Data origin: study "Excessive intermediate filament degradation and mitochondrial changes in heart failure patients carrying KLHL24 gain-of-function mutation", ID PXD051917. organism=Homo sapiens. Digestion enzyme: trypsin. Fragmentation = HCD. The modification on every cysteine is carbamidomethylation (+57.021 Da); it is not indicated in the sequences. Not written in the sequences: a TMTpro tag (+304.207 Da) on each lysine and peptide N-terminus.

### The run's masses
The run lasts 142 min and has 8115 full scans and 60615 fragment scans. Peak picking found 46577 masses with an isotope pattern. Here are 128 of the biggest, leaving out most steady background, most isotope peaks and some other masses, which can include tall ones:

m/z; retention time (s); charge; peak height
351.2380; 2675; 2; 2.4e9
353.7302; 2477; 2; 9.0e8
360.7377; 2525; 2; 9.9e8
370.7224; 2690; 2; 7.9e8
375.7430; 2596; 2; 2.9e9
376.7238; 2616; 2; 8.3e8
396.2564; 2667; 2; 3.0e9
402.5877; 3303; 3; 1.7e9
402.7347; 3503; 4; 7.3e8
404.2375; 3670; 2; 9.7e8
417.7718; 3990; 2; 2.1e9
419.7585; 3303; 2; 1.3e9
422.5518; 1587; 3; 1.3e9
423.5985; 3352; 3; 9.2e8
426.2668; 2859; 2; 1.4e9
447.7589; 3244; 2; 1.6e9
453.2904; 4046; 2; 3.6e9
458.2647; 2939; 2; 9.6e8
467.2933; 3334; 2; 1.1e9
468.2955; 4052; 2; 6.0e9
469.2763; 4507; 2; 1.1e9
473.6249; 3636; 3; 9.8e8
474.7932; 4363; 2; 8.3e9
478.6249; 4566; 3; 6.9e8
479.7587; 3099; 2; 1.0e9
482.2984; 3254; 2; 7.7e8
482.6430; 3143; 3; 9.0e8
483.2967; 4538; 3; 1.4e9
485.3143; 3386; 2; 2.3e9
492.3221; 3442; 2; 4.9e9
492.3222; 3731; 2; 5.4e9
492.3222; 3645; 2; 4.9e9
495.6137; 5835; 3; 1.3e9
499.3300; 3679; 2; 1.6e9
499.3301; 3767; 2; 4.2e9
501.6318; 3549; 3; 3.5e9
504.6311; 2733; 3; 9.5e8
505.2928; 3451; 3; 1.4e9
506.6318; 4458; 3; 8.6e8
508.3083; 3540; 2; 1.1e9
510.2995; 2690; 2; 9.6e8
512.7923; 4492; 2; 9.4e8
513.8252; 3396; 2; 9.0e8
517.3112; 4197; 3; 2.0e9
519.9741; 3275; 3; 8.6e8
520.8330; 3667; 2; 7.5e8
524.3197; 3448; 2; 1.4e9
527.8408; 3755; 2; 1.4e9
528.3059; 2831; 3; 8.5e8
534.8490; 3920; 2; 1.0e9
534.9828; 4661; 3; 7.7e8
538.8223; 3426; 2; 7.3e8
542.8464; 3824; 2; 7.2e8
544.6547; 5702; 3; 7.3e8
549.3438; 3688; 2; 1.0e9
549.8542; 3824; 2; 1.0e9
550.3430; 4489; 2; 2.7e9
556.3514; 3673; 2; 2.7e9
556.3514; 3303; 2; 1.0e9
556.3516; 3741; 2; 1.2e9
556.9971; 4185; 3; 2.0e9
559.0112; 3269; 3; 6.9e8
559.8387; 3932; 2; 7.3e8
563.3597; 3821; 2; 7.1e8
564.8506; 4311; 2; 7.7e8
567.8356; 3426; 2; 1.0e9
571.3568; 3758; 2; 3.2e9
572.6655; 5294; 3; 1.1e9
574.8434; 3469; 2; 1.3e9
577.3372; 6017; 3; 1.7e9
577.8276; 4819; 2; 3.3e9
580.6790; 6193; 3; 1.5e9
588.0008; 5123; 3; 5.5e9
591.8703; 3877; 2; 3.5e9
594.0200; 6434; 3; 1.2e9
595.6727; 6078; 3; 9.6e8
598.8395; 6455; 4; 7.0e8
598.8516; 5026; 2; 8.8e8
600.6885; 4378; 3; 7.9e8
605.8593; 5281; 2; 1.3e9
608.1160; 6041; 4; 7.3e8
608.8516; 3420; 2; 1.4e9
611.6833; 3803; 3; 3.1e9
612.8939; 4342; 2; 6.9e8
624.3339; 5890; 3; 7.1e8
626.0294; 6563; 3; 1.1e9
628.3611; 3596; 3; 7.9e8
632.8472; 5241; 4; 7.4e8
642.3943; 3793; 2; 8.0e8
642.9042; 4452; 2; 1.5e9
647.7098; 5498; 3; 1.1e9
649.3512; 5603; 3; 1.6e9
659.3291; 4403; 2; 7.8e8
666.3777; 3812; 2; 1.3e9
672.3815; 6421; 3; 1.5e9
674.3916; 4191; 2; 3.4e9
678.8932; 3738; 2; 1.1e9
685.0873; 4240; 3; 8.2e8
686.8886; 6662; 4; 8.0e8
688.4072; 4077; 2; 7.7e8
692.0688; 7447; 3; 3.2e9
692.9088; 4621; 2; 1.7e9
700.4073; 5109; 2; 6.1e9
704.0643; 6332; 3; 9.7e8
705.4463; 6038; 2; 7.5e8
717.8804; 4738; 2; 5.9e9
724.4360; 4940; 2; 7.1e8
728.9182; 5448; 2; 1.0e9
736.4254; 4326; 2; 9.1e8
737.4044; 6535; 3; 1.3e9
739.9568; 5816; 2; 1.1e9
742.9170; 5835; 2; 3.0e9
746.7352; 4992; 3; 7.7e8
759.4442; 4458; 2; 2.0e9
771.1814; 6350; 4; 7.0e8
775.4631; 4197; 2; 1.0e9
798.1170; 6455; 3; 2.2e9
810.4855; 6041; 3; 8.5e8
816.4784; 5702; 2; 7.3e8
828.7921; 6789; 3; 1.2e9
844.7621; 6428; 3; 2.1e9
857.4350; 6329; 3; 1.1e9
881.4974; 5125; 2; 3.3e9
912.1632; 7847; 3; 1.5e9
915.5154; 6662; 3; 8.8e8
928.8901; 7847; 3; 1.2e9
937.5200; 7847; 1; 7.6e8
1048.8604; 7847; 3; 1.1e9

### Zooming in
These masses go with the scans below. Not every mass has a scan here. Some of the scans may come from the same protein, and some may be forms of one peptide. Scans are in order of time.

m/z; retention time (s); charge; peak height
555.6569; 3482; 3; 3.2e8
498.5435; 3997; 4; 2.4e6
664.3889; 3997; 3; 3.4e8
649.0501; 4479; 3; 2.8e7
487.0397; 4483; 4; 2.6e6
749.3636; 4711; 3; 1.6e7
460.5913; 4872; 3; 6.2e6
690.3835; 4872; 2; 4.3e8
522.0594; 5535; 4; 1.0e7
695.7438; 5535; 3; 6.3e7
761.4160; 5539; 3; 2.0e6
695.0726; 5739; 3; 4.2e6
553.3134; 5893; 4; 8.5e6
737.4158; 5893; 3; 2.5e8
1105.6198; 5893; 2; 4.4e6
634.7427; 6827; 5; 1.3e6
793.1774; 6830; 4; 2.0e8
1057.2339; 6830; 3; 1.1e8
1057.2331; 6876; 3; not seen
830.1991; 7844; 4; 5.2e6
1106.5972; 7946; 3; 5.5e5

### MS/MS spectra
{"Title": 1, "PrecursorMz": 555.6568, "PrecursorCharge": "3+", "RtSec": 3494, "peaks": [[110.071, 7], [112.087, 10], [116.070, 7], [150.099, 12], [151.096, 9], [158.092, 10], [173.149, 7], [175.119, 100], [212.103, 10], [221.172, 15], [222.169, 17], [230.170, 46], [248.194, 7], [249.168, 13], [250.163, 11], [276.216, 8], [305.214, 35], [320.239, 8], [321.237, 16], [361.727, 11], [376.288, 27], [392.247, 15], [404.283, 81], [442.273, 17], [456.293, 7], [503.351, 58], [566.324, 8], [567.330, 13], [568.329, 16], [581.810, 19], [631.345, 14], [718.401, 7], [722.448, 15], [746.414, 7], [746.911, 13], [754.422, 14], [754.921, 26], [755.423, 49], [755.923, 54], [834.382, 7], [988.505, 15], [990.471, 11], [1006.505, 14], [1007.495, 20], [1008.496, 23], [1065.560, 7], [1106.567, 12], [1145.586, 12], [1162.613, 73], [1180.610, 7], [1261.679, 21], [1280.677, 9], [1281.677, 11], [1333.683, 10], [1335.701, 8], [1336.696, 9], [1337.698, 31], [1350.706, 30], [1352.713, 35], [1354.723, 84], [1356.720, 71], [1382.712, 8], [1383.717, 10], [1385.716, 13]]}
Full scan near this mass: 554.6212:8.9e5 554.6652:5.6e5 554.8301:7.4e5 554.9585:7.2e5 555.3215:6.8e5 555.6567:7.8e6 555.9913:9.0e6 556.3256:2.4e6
Labelled peaks:
175.119	y1
722.448	y3
361.727	y3 2+
1065.560	y6
1162.613	y7
581.810	y7 2+
1261.679	y8
631.345	y8 2+
404.283	b1
503.351	b2
158.092	y1-NH3
1145.586	y7-NH3
376.288	a1
988.505	internal PNNDKD
112.087	immonium R-NH3
305.214	intact tag
Top hit: VVPNNDKDR
Confidence in the match: almost certain, 99%

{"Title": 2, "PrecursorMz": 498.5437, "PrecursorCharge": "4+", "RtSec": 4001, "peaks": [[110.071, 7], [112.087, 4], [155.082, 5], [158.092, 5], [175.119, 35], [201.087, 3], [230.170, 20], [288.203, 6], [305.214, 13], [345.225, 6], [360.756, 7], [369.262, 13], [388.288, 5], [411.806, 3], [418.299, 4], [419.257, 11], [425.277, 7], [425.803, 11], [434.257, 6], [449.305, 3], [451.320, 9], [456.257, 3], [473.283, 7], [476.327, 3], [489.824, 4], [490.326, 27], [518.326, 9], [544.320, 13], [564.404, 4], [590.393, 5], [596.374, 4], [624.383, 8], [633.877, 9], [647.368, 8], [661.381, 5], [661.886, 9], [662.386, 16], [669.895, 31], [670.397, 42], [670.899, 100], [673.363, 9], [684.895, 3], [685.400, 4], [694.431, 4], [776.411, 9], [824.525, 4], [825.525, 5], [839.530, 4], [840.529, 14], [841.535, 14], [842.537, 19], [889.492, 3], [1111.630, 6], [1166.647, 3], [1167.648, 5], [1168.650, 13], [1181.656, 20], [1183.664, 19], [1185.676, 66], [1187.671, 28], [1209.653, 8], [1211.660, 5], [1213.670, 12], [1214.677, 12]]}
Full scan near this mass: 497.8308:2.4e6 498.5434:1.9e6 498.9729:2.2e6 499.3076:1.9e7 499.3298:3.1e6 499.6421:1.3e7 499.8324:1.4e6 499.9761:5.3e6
Labelled peaks:
175.119	y1
345.225	y3
473.283	y4
544.320	y5
673.363	y6
369.262	b1 2+
425.803	b2 2+
490.326	b3 2+
624.383	b7 2+
158.092	y1-NH3
456.257	y4-NH3
112.087	immonium R-NH3
305.214	intact tag
Top hit: KLEPGGGAEAQAVR
Confidence in the match: almost certain, 99%

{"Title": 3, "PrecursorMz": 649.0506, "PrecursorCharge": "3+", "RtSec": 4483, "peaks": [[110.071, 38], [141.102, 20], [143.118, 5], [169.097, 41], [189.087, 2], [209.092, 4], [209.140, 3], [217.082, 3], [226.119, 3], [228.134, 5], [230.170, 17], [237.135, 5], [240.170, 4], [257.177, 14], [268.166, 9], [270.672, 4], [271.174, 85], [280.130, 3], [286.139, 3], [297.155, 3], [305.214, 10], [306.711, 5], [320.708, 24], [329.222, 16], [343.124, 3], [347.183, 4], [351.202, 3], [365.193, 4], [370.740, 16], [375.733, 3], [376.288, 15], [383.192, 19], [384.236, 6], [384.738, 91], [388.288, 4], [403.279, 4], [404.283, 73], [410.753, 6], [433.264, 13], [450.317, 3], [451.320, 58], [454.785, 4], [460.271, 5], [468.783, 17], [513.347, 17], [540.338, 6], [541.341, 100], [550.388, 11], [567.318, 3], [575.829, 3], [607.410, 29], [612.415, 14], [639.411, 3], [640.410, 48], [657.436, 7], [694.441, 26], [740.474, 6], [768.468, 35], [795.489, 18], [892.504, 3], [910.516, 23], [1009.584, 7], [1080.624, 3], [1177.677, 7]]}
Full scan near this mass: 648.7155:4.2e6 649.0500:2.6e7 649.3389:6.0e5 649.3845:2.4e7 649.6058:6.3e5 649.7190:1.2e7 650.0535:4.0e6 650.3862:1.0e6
Labelled peaks:
451.320	y1
550.388	y2
607.410	y3
694.441	y4
795.489	y5
910.516	y6
1009.584	y7
1080.624	y8
1177.677	y9
404.283	b1
541.341	b2
271.174	b2 2+
640.410	b3
320.708	b3 2+
768.468	b4
384.738	b4 2+
433.264	b5 2+
468.783	b6 2+
575.829	b8 2+
892.504	y6-H2O
375.733	b4-H2O 2+
460.271	b6-NH3 2+
567.318	b8-NH3 2+
376.288	a1
513.347	a2
612.415	a3
740.474	a4
141.102	internal PA-CO
169.097	internal PA
189.087	internal TS
209.140	internal HV-CO
217.082	internal DT
226.119	internal QP
228.134	internal VQ
237.135	internal HV
268.166	internal PAV
286.139	internal AVD
297.155	internal QPA
365.193	internal HVQ
383.192	internal PAVD
110.071	immonium H
305.214	intact tag
Top hit: VHVQPAVDTSGVK
Confidence in the match: almost certain, 99%

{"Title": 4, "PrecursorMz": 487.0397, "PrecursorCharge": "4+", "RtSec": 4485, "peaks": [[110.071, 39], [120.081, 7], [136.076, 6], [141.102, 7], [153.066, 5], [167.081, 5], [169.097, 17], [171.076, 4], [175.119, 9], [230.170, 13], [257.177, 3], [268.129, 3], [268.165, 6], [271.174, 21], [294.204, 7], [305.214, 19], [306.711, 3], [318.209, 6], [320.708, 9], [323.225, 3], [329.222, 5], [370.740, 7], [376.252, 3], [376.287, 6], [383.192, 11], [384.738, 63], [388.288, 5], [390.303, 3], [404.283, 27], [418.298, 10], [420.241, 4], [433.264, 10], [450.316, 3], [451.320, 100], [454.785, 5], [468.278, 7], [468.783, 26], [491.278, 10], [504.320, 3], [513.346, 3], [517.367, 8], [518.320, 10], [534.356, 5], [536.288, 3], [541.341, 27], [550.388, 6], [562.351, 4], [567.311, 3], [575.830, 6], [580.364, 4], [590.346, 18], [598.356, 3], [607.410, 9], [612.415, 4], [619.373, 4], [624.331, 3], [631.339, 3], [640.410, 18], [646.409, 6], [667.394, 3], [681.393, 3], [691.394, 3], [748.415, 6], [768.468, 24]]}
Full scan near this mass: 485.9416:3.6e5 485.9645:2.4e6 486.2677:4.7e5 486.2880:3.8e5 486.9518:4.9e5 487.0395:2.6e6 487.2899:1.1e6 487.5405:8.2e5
Same neutral mass as scan 3, at another charge and at about the same time. The peaks in common include that scan's b4, b4 2+, b5 2+, b6 2+, b8 2+, y1, y2 and y3.
Labelled peaks:
451.320	y1
550.388	y2
607.410	y3
404.283	b1
541.341	b2
271.174	b2 2+
640.410	b3
320.708	b3 2+
768.468	b4
384.738	b4 2+
433.264	b5 2+
468.783	b6 2+
518.320	b7 2+
575.830	b8 2+
567.311	b8-NH3 2+
376.287	a1
513.346	a2
612.415	a3
141.102	internal PA-CO
169.097	internal PA
268.165	internal PAV
383.192	internal PAVD
110.071	immonium H
305.214	intact tag
Top hit: VHVQPAVDTSGVK
Confidence in the match: almost certain, 99%

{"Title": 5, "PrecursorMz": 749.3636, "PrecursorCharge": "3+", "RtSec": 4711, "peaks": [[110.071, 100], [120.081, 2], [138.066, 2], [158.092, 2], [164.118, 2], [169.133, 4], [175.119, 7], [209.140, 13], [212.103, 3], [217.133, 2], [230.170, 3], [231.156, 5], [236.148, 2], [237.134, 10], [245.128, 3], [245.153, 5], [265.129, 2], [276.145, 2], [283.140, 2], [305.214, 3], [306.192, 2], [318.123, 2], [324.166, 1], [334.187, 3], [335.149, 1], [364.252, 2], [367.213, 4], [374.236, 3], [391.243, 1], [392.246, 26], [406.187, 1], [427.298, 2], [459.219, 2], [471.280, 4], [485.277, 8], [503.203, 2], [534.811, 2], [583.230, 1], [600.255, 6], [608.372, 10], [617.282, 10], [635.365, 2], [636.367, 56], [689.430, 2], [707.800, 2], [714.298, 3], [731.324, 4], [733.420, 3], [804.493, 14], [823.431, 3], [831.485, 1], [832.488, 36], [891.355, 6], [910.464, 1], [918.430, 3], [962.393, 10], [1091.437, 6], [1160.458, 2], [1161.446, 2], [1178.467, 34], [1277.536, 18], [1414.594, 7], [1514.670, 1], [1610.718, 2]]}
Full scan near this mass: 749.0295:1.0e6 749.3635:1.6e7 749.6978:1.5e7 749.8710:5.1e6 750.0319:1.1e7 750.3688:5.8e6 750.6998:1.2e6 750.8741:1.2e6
Labelled peaks:
175.119	y1
335.149	y2
406.187	y3
617.282	y5
731.324	y6
891.355	y7
962.393	y8
1091.437	y9
1178.467	y10
1277.536	y11
1414.594	y12
707.800	y12 2+
1610.718	y14
392.246	b1
636.367	b3
733.420	b4
832.488	b5
485.277	b6 2+
534.811	b7 2+
158.092	y1-NH3
318.123	y2-NH3
503.203	y4-NH3
600.255	y5-NH3
714.298	y6-NH3
1160.458	y10-H2O
1161.446	y10-NH3
364.252	a1
608.372	a3
804.493	a5
209.140	internal VH-CO
212.103	internal NP
217.133	internal PF-CO
237.134	internal VH
245.128	internal PF
283.140	internal PNA
324.166	internal HVS
334.187	internal PVH
110.071	immonium H
120.081	immonium F
305.214	intact tag
Top hit: SPFPVHVSEACNPNACR
Confidence in the match: almost certain, 99%

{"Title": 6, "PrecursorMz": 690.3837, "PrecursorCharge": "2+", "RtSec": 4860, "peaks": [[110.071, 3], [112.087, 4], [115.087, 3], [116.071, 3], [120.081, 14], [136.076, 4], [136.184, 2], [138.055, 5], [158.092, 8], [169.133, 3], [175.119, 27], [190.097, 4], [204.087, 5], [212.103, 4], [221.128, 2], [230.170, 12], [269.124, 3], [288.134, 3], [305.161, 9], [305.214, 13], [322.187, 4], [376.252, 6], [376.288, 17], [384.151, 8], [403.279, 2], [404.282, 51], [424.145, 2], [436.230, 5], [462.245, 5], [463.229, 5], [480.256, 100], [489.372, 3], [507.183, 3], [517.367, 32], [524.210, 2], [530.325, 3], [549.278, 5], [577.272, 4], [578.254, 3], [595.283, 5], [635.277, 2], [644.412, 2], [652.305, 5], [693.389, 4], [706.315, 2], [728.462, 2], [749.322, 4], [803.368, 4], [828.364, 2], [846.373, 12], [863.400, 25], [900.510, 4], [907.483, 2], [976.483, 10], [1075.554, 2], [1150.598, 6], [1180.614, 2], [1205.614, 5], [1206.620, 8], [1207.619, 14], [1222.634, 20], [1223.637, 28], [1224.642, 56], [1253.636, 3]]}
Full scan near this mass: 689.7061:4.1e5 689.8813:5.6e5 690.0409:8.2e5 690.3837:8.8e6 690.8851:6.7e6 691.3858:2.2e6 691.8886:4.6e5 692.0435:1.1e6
Labelled peaks:
175.119	y1
322.187	y2
480.256	y4
595.283	y5
652.305	y6
863.400	y8
976.483	y9
404.282	b1
517.367	b2
728.462	b4
900.510	b6
158.092	y1-NH3
305.161	y2-NH3
462.245	y4-H2O
463.229	y4-NH3
577.272	y5-H2O
578.254	y5-NH3
635.277	y6-NH3
749.322	y7-NH3
846.373	y8-NH3
376.288	a1
489.372	a2
212.103	internal PN
269.124	internal PNG
384.151	internal PNGD
112.087	immonium R-NH3
120.081	immonium F
305.214	intact tag
Top hit: VIPNGDGTFR
Confidence in the match: almost certain, 99%

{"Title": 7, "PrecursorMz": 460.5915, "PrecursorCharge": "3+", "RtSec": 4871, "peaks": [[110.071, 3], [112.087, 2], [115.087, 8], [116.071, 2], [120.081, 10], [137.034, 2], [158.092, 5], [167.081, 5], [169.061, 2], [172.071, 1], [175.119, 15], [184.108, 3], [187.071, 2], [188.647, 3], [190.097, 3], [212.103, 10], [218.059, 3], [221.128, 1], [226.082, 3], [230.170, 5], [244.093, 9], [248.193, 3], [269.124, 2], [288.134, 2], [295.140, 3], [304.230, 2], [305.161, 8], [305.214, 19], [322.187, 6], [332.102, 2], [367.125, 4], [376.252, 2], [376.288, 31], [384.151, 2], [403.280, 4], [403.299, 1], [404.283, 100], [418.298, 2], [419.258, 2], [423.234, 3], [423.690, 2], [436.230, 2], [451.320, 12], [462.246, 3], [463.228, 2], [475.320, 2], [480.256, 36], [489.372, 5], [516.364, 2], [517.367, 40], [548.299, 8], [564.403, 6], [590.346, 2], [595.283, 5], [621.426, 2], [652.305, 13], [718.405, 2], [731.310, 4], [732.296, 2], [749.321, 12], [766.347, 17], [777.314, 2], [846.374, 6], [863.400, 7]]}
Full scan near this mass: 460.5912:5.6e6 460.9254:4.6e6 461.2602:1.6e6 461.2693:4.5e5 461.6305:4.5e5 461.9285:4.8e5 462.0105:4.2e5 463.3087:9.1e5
Same neutral mass as scan 6, in a different charge state and at about the same time. Recurring here: scan 6's b1, b2, y1, y2, y4, y5, y6 and y8.
Labelled peaks:
175.119	y1
322.187	y2
423.234	y3
480.256	y4
595.283	y5
652.305	y6
766.347	y7
863.400	y8
404.283	b1
517.367	b2
158.092	y1-NH3
305.161	y2-NH3
462.246	y4-H2O
463.228	y4-NH3
749.321	y7-NH3
846.374	y8-NH3
423.690	y8-NH3 2+
376.288	a1
489.372	a2
172.071	internal NG
184.108	internal PN-CO
212.103	internal PN
269.124	internal PNG
384.151	internal PNGD
112.087	immonium R-NH3
120.081	immonium F
305.214	intact tag
Top hit: VIPNGDGTFR
Confidence in the match: almost certain, 99%

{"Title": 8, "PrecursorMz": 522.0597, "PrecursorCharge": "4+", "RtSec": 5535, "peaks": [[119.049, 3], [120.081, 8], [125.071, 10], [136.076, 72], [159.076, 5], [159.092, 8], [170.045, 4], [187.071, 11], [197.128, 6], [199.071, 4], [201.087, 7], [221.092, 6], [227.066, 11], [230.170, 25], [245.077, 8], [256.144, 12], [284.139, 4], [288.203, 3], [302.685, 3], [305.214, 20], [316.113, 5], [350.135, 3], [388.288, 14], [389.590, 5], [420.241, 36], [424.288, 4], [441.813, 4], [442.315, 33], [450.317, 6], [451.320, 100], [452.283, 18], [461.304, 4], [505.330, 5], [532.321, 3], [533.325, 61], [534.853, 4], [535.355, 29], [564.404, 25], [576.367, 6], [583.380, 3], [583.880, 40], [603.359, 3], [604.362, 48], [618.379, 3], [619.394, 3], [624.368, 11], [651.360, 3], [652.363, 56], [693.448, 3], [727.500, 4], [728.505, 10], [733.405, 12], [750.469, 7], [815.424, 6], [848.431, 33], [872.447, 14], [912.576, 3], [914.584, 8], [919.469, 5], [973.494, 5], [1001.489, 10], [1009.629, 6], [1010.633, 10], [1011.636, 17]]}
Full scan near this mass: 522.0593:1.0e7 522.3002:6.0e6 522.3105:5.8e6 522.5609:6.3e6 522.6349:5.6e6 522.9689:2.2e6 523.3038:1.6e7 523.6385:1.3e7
Labelled peaks:
451.320	y1
442.315	y2 2+
535.355	y3 2+
583.880	y4 2+
389.590	y4 3+
619.394	y5 2+
420.241	b1
533.325	b2
604.362	b3
733.405	b4
848.431	b5
919.469	b6
505.330	a2
576.367	a3
159.076	internal DA-CO
187.071	internal DA
201.087	internal AE
227.066	internal ED-H2O
245.077	internal ED
256.144	internal PW-CO
284.139	internal PW
316.113	internal AED
159.092	immonium W
305.214	intact tag
Top hit: DLAEDAPWKK
Confidence in the match: almost certain, 99%

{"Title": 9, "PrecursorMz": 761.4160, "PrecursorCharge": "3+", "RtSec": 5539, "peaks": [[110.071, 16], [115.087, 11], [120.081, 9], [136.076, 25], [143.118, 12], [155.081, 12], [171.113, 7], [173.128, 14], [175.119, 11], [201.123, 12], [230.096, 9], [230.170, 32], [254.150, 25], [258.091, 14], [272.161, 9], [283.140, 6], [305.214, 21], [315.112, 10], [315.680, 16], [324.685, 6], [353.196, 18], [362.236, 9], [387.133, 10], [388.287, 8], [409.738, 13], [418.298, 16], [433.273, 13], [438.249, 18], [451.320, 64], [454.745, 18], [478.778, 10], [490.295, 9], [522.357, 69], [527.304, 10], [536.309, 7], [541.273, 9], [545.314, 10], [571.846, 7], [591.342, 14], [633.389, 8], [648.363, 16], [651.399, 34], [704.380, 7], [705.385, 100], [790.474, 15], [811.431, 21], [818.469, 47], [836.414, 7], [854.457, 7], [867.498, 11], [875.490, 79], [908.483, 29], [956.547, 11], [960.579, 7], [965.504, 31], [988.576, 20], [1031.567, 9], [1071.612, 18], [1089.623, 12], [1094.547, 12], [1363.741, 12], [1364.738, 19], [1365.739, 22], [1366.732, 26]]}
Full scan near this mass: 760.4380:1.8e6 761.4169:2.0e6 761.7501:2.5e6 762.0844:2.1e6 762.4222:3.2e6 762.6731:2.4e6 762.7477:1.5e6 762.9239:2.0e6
Labelled peaks:
451.320	y1
522.357	y2
651.399	y3
811.431	y4
908.483	y5
454.745	y5 2+
965.504	y6
1094.547	y7
704.380	y10 2+
362.236	b1
433.273	b2
490.295	b3
591.342	b4
648.363	b5
705.385	b6
818.469	b7
875.490	b8
988.576	b9
1089.623	b10
633.389	y3-H2O
1071.612	b10-H2O
790.474	a7
960.579	a9
143.118	internal GL-CO
155.081	internal GP
171.113	internal GL
173.128	internal TV-CO
201.123	internal TV
230.096	internal PC-CO
254.150	internal GLT-H2O
258.091	internal PC
272.161	internal GLT
315.112	internal GPC
387.133	internal PCE
305.214	intact tag
Top hit: GAGTGGLGLTVEGPCEAK
Confidence in the match: almost certain, 99%

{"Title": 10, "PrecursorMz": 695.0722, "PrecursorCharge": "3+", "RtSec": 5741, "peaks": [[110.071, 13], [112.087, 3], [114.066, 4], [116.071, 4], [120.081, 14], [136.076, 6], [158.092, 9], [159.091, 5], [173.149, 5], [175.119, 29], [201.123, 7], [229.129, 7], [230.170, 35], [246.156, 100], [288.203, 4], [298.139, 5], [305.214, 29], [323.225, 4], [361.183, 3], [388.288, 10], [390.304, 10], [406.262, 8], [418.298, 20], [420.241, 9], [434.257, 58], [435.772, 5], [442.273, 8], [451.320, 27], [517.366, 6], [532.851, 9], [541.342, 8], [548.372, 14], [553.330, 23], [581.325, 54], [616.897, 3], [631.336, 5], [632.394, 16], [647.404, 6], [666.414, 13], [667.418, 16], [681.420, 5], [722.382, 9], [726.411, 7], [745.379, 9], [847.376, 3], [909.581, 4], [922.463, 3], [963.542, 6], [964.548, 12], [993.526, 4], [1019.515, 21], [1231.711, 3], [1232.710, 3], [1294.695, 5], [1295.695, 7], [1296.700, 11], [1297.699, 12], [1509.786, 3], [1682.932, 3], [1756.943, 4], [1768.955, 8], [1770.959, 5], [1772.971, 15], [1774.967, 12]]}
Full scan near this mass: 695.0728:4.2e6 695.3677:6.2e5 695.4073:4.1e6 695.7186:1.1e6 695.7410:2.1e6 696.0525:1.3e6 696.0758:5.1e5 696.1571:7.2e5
Labelled peaks:
175.119	y1
246.156	y2
361.183	y3
722.382	y6
922.463	y8
1019.515	y9
726.411	y10 2+
418.298	b1
517.366	b2
632.394	b3
532.851	b4 2+
616.897	b6 2+
681.420	b7 2+
158.092	y1-NH3
229.129	y2-NH3
390.304	a1
298.139	internal PAE
647.404	internal VDK
112.087	immonium R-NH3
120.081	immonium F
305.214	intact tag
Top hit: IVDKPAEFTIDAR
Confidence in the match: almost certain, 99%

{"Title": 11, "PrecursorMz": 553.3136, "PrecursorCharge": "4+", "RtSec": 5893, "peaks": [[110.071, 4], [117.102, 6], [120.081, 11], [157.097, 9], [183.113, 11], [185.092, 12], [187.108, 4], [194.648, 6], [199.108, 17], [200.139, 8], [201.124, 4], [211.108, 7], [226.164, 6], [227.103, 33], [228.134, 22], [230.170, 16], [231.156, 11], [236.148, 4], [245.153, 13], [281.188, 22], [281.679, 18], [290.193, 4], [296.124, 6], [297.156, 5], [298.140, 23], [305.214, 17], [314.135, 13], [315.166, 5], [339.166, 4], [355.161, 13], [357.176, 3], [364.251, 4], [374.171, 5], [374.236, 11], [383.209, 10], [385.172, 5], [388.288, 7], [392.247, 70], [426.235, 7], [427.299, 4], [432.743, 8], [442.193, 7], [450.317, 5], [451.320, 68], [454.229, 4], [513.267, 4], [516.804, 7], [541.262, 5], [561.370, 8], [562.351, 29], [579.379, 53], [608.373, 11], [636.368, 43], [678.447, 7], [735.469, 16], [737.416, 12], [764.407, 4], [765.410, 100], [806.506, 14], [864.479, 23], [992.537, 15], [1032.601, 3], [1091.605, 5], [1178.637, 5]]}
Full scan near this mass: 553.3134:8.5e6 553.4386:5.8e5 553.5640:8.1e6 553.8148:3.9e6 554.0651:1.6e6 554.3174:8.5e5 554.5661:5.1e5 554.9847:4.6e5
Labelled peaks:
451.320	y1
226.164	y1 2+
579.379	y2
290.193	y2 2+
678.447	y3
735.469	y4
806.506	y5
1032.601	y7
516.804	y7 2+
392.247	b1
636.368	b3
765.410	b4
864.479	b5
992.537	b6
1091.605	b7
1178.637	b8
561.370	y2-H2O
562.351	y2-NH3
281.679	y2-NH3 2+
364.251	a1
608.373	a3
737.416	parent 3+
157.097	internal GV
185.092	internal SP
187.108	internal VS
199.108	internal PE-CO
200.139	internal VQ-CO
227.103	internal PE
228.134	internal VQ
296.124	internal SPE-H2O
297.156	internal QVS-H2O
298.140	internal PEA
314.135	internal SPE
315.166	internal QVS
339.166	internal EVQ-H2O
355.161	internal PEAG
357.176	internal EVQ
374.171	internal PFE
385.172	internal SPEA
454.229	internal PEAGV
120.081	immonium F
305.214	intact tag
Top hit: SPFEVQVSPEAGVQK
Confidence in the match: almost certain, 99%

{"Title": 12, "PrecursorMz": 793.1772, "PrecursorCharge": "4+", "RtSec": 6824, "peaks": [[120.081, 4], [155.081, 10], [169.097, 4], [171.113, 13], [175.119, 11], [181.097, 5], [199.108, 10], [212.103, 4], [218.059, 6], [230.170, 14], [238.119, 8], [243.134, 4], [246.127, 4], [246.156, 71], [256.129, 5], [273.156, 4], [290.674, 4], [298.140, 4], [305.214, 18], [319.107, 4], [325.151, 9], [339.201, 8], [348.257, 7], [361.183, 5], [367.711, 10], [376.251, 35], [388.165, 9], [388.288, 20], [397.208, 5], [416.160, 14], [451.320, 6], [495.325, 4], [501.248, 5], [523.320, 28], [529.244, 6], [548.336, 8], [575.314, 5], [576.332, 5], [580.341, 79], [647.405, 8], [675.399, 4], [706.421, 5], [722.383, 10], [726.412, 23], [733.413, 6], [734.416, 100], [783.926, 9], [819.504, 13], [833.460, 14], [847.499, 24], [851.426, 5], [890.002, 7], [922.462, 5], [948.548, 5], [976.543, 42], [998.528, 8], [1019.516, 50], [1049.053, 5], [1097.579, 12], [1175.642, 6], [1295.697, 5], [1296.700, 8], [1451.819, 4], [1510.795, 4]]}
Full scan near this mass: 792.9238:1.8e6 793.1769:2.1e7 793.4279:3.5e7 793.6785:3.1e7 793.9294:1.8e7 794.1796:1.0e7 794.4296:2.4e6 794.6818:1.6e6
Compared with scan 10, the neutral mass is about 1086.48 Da heavier. The peaks in common include scan 10's y1, y2, y3, y6, y8, y9 and y10 2+.
Labelled peaks:
175.119	y1
246.156	y2
361.183	y3
181.097	y3 2+
575.314	y5
722.383	y6
851.426	y7
922.462	y8
1019.516	y9
1451.819	y10
726.412	y10 2+
783.926	y11 2+
833.460	y12 2+
890.002	y13 2+
998.528	y15 2+
1049.053	y16 2+
1097.579	y17 2+
376.251	b1
523.320	b2
580.341	b3
734.416	b5
847.499	b6
976.543	b7
348.257	a1
495.325	a2
706.421	a5
819.504	a6
948.548	a7
155.081	internal GP
169.097	internal PA
171.113	internal GL
199.108	internal PT
212.103	internal GPG
218.059	internal GC
238.119	internal PTG-H2O
243.134	internal LE
256.129	internal PTG
298.140	internal PAE
319.107	internal TGC
397.208	internal PGLE
416.160	internal PTGC
529.244	internal PTGCI
548.336	internal DK
647.405	internal VDK
120.081	immonium F
305.214	intact tag
Top hit: AFGPGLEPTGCIVDKPAEFTIDAR
Confidence in the match: almost certain, 99%

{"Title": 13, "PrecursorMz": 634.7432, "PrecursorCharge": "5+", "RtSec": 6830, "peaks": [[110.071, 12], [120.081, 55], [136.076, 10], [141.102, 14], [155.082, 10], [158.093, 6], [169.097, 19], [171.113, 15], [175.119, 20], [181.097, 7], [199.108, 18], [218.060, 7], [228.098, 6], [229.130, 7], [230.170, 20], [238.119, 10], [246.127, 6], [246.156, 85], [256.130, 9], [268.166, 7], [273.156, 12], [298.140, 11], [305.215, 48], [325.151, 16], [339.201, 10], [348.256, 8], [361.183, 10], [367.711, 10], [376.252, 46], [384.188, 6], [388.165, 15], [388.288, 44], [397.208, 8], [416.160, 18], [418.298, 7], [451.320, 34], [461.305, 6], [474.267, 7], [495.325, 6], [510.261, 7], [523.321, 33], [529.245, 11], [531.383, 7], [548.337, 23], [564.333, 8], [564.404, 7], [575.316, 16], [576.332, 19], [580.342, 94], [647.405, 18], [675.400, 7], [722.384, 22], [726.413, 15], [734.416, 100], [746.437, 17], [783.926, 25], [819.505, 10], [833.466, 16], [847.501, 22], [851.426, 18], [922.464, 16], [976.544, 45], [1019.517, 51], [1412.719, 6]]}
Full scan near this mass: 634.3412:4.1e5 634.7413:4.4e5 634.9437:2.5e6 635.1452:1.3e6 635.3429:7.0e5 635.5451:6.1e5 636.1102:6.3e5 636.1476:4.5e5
The same neutral mass as scan 12, in a different charge state and at about the same time. Recurring here: scan 12's y5, y6, y7, y8, y9, y10 2+, y11 2+ and y12 2+.
Labelled peaks:
175.119	y1
246.156	y2
361.183	y3
181.097	y3 2+
474.267	y4
575.316	y5
722.384	y6
851.426	y7
922.464	y8
1019.517	y9
510.261	y9 2+
726.413	y10 2+
783.926	y11 2+
833.466	y12 2+
376.252	b1
523.321	b2
580.342	b3
734.416	b5
847.501	b6
976.544	b7
158.093	y1-NH3
229.130	y2-NH3
348.256	a1
495.325	a2
819.505	a6
141.102	internal PA-CO
155.082	internal GP
169.097	internal PA
171.113	internal GL
199.108	internal PT
218.060	internal GC
238.119	internal PTG-H2O
256.130	internal PTG
268.166	internal PGL
298.140	internal PAE
397.208	internal PGLE
416.160	internal PTGC
529.245	internal PTGCI
548.337	internal DK
647.405	internal VDK
120.081	immonium F
305.215	intact tag
Top hit: AFGPGLEPTGCIVDKPAEFTIDAR
Confidence in the match: almost certain, 99%

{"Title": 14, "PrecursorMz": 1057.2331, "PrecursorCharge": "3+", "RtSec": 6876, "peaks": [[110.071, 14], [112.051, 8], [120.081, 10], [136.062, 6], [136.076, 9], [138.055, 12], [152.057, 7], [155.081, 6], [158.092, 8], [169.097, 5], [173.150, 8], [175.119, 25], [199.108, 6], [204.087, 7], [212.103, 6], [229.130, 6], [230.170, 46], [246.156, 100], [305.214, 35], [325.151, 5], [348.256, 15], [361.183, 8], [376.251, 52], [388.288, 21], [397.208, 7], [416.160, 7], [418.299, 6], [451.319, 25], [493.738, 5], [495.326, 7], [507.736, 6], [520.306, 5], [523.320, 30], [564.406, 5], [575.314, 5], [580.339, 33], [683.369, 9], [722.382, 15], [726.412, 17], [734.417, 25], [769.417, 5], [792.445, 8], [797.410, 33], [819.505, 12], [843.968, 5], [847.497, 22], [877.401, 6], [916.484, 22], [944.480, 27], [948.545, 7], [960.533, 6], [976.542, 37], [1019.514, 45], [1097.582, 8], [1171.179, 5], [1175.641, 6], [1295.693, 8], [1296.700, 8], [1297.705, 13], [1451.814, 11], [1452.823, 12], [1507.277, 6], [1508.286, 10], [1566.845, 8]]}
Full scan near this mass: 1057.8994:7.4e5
Same neutral mass as scan 13, in a different charge state. Recurring here: that scan's b7, y1, y2, y3, y5, y6, y9 and y10 2+.
Labelled peaks:
175.119	y1
246.156	y2
361.183	y3
575.314	y5
722.382	y6
1019.514	y9
1451.814	y10
726.412	y10 2+
1566.845	y11
1097.582	y17 2+
376.251	b1
523.320	b2
580.339	b3
734.417	b5
847.497	b6
976.542	b7
158.092	y1-NH3
229.130	y2-NH3
348.256	a1
495.326	a2
819.505	a6
948.545	a7
155.081	internal GP
169.097	internal PA
199.108	internal PT
212.103	internal GPG
397.208	internal PGLE
416.160	internal PTGC
120.081	immonium F
305.214	intact tag
1452.823	y10 isotope
Top hit: AFGPGLEPTGCIVDKPAEFTIDAR
Confidence in the match: almost certain, 99%

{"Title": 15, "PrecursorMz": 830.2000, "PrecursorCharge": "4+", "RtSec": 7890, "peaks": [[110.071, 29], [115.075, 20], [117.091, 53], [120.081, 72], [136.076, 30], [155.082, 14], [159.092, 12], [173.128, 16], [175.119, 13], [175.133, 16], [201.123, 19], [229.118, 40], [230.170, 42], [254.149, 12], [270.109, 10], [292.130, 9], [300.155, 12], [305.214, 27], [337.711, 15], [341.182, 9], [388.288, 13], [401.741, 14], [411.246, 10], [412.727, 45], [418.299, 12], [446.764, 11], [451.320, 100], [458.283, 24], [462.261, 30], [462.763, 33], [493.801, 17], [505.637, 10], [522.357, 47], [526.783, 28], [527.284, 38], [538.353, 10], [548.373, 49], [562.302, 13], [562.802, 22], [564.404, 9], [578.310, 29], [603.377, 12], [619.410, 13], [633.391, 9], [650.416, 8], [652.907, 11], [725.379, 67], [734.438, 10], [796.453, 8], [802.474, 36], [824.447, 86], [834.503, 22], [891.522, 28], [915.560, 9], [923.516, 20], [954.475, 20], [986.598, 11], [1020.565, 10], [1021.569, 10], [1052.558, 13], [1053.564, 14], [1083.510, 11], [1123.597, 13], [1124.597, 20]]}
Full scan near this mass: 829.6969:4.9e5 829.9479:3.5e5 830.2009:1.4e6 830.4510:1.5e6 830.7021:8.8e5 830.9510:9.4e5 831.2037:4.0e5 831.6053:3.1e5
Labelled peaks:
451.320	y1
522.357	y2
650.416	y3
834.503	y5
891.522	y6
1020.565	y7
578.310	b3
725.379	b4
824.447	b5
923.516	b6
1052.558	b7
1123.597	b8
633.391	y3-NH3
796.453	a5
292.130	internal GFS
300.155	internal VEA
120.081	immonium F
305.214	intact tag
1021.569	y7 isotope
1053.564	b7 isotope
Top hit: SADFVVEAIGTEVGTLGFSIEGPSQAK
Confidence in the match: highly likely, 90%

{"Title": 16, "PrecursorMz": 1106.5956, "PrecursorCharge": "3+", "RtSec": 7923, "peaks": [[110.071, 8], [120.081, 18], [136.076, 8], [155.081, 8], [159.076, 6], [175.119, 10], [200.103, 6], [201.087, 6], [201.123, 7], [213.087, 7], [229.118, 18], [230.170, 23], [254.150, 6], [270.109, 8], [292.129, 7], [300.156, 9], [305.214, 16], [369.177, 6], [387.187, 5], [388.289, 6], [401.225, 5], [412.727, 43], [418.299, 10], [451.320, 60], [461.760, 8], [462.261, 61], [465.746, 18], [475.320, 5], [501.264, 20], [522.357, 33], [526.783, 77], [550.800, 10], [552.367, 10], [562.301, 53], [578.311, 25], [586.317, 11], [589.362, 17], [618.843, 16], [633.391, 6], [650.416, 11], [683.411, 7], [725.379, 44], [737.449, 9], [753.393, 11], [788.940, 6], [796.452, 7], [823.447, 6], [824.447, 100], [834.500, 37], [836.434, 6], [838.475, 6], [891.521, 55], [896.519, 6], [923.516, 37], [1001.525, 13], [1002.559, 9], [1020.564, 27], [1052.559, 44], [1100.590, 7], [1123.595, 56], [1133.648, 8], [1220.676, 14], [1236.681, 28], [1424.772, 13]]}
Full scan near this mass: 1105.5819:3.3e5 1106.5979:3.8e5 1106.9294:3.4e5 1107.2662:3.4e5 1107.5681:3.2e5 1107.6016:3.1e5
Same neutral mass as scan 15, at another charge. Recurring here: that scan's b7, b8, y1, y2, y3, y5, y6 and y7.
Labelled peaks:
451.320	y1
522.357	y2
650.416	y3
737.449	y4
834.500	y5
891.521	y6
1020.564	y7
1133.648	y8
1220.676	y9
1424.772	y11
578.311	b3
725.379	b4
824.447	b5
923.516	b6
1052.559	b7
1123.595	b8
1236.681	b9
633.391	y3-NH3
1002.559	y7-H2O
796.452	a5
1100.590	parent-H2O 3+
155.081	internal GP
159.076	internal GT
200.103	internal QA
201.087	internal EA
201.123	internal SI
229.118	internal VE
292.129	internal GFS
300.156	internal VEA
387.187	internal GTEV
120.081	immonium F
305.214	intact tag
Top hit: SADFVVEAIGTEVGTLGFSIEGPSQAK
Confidence in the match: almost certain, 99%

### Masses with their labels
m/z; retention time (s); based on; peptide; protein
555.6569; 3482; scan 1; VVPNNDKDR; FLNC
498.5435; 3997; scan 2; KLEPGGGAEAQAVR; FLNC
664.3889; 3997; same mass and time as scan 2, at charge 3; KLEPGGGAEAQAVR; FLNC
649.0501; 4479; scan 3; VHVQPAVDTSGVK; FLNC
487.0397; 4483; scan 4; VHVQPAVDTSGVK; FLNC
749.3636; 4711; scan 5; SPFPVHVSEACNPNACR; FLNC
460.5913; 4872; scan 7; VIPNGDGTFR; FLNC
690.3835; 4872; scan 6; VIPNGDGTFR; FLNC
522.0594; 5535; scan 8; DLAEDAPWKK; FLNC (or a close relative)
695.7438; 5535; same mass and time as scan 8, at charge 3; DLAEDAPWKK; FLNC (or a close relative)
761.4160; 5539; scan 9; GAGTGGLGLTVEGPCEAK; FLNC (or a close relative)
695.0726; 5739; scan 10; IVDKPAEFTIDAR; FLNC
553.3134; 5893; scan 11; SPFEVQVSPEAGVQK; FLNC
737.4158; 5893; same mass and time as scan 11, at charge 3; SPFEVQVSPEAGVQK; FLNC
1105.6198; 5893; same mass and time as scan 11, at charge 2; SPFEVQVSPEAGVQK; FLNC
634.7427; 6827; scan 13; AFGPGLEPTGCIVDKPAEFTIDAR; FLNC
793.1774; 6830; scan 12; AFGPGLEPTGCIVDKPAEFTIDAR; FLNC
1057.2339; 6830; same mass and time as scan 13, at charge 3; AFGPGLEPTGCIVDKPAEFTIDAR; FLNC
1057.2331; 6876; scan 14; AFGPGLEPTGCIVDKPAEFTIDAR; FLNC
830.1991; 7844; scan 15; SADFVVEAIGTEVGTLGFSIEGPSQAK; FLNC
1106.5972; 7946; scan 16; SADFVVEAIGTEVGTLGFSIEGPSQAK; FLNC

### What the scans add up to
- Scans 1, 2, 3, 4, 5, 6, 7, 8, 9, 10, 11, 12, 13, 14, 15 and 16: 11 peptides of Filamin-C (FLNC, Q14315). These scans cover residues 27-36, 326-334, 462-478, 559-573, 589-615, 672-695, 718-727, 1014-1027, 1089-1106 and 1242-1254 of its 2725 residues. 2 of the peptides could also come from a close relative.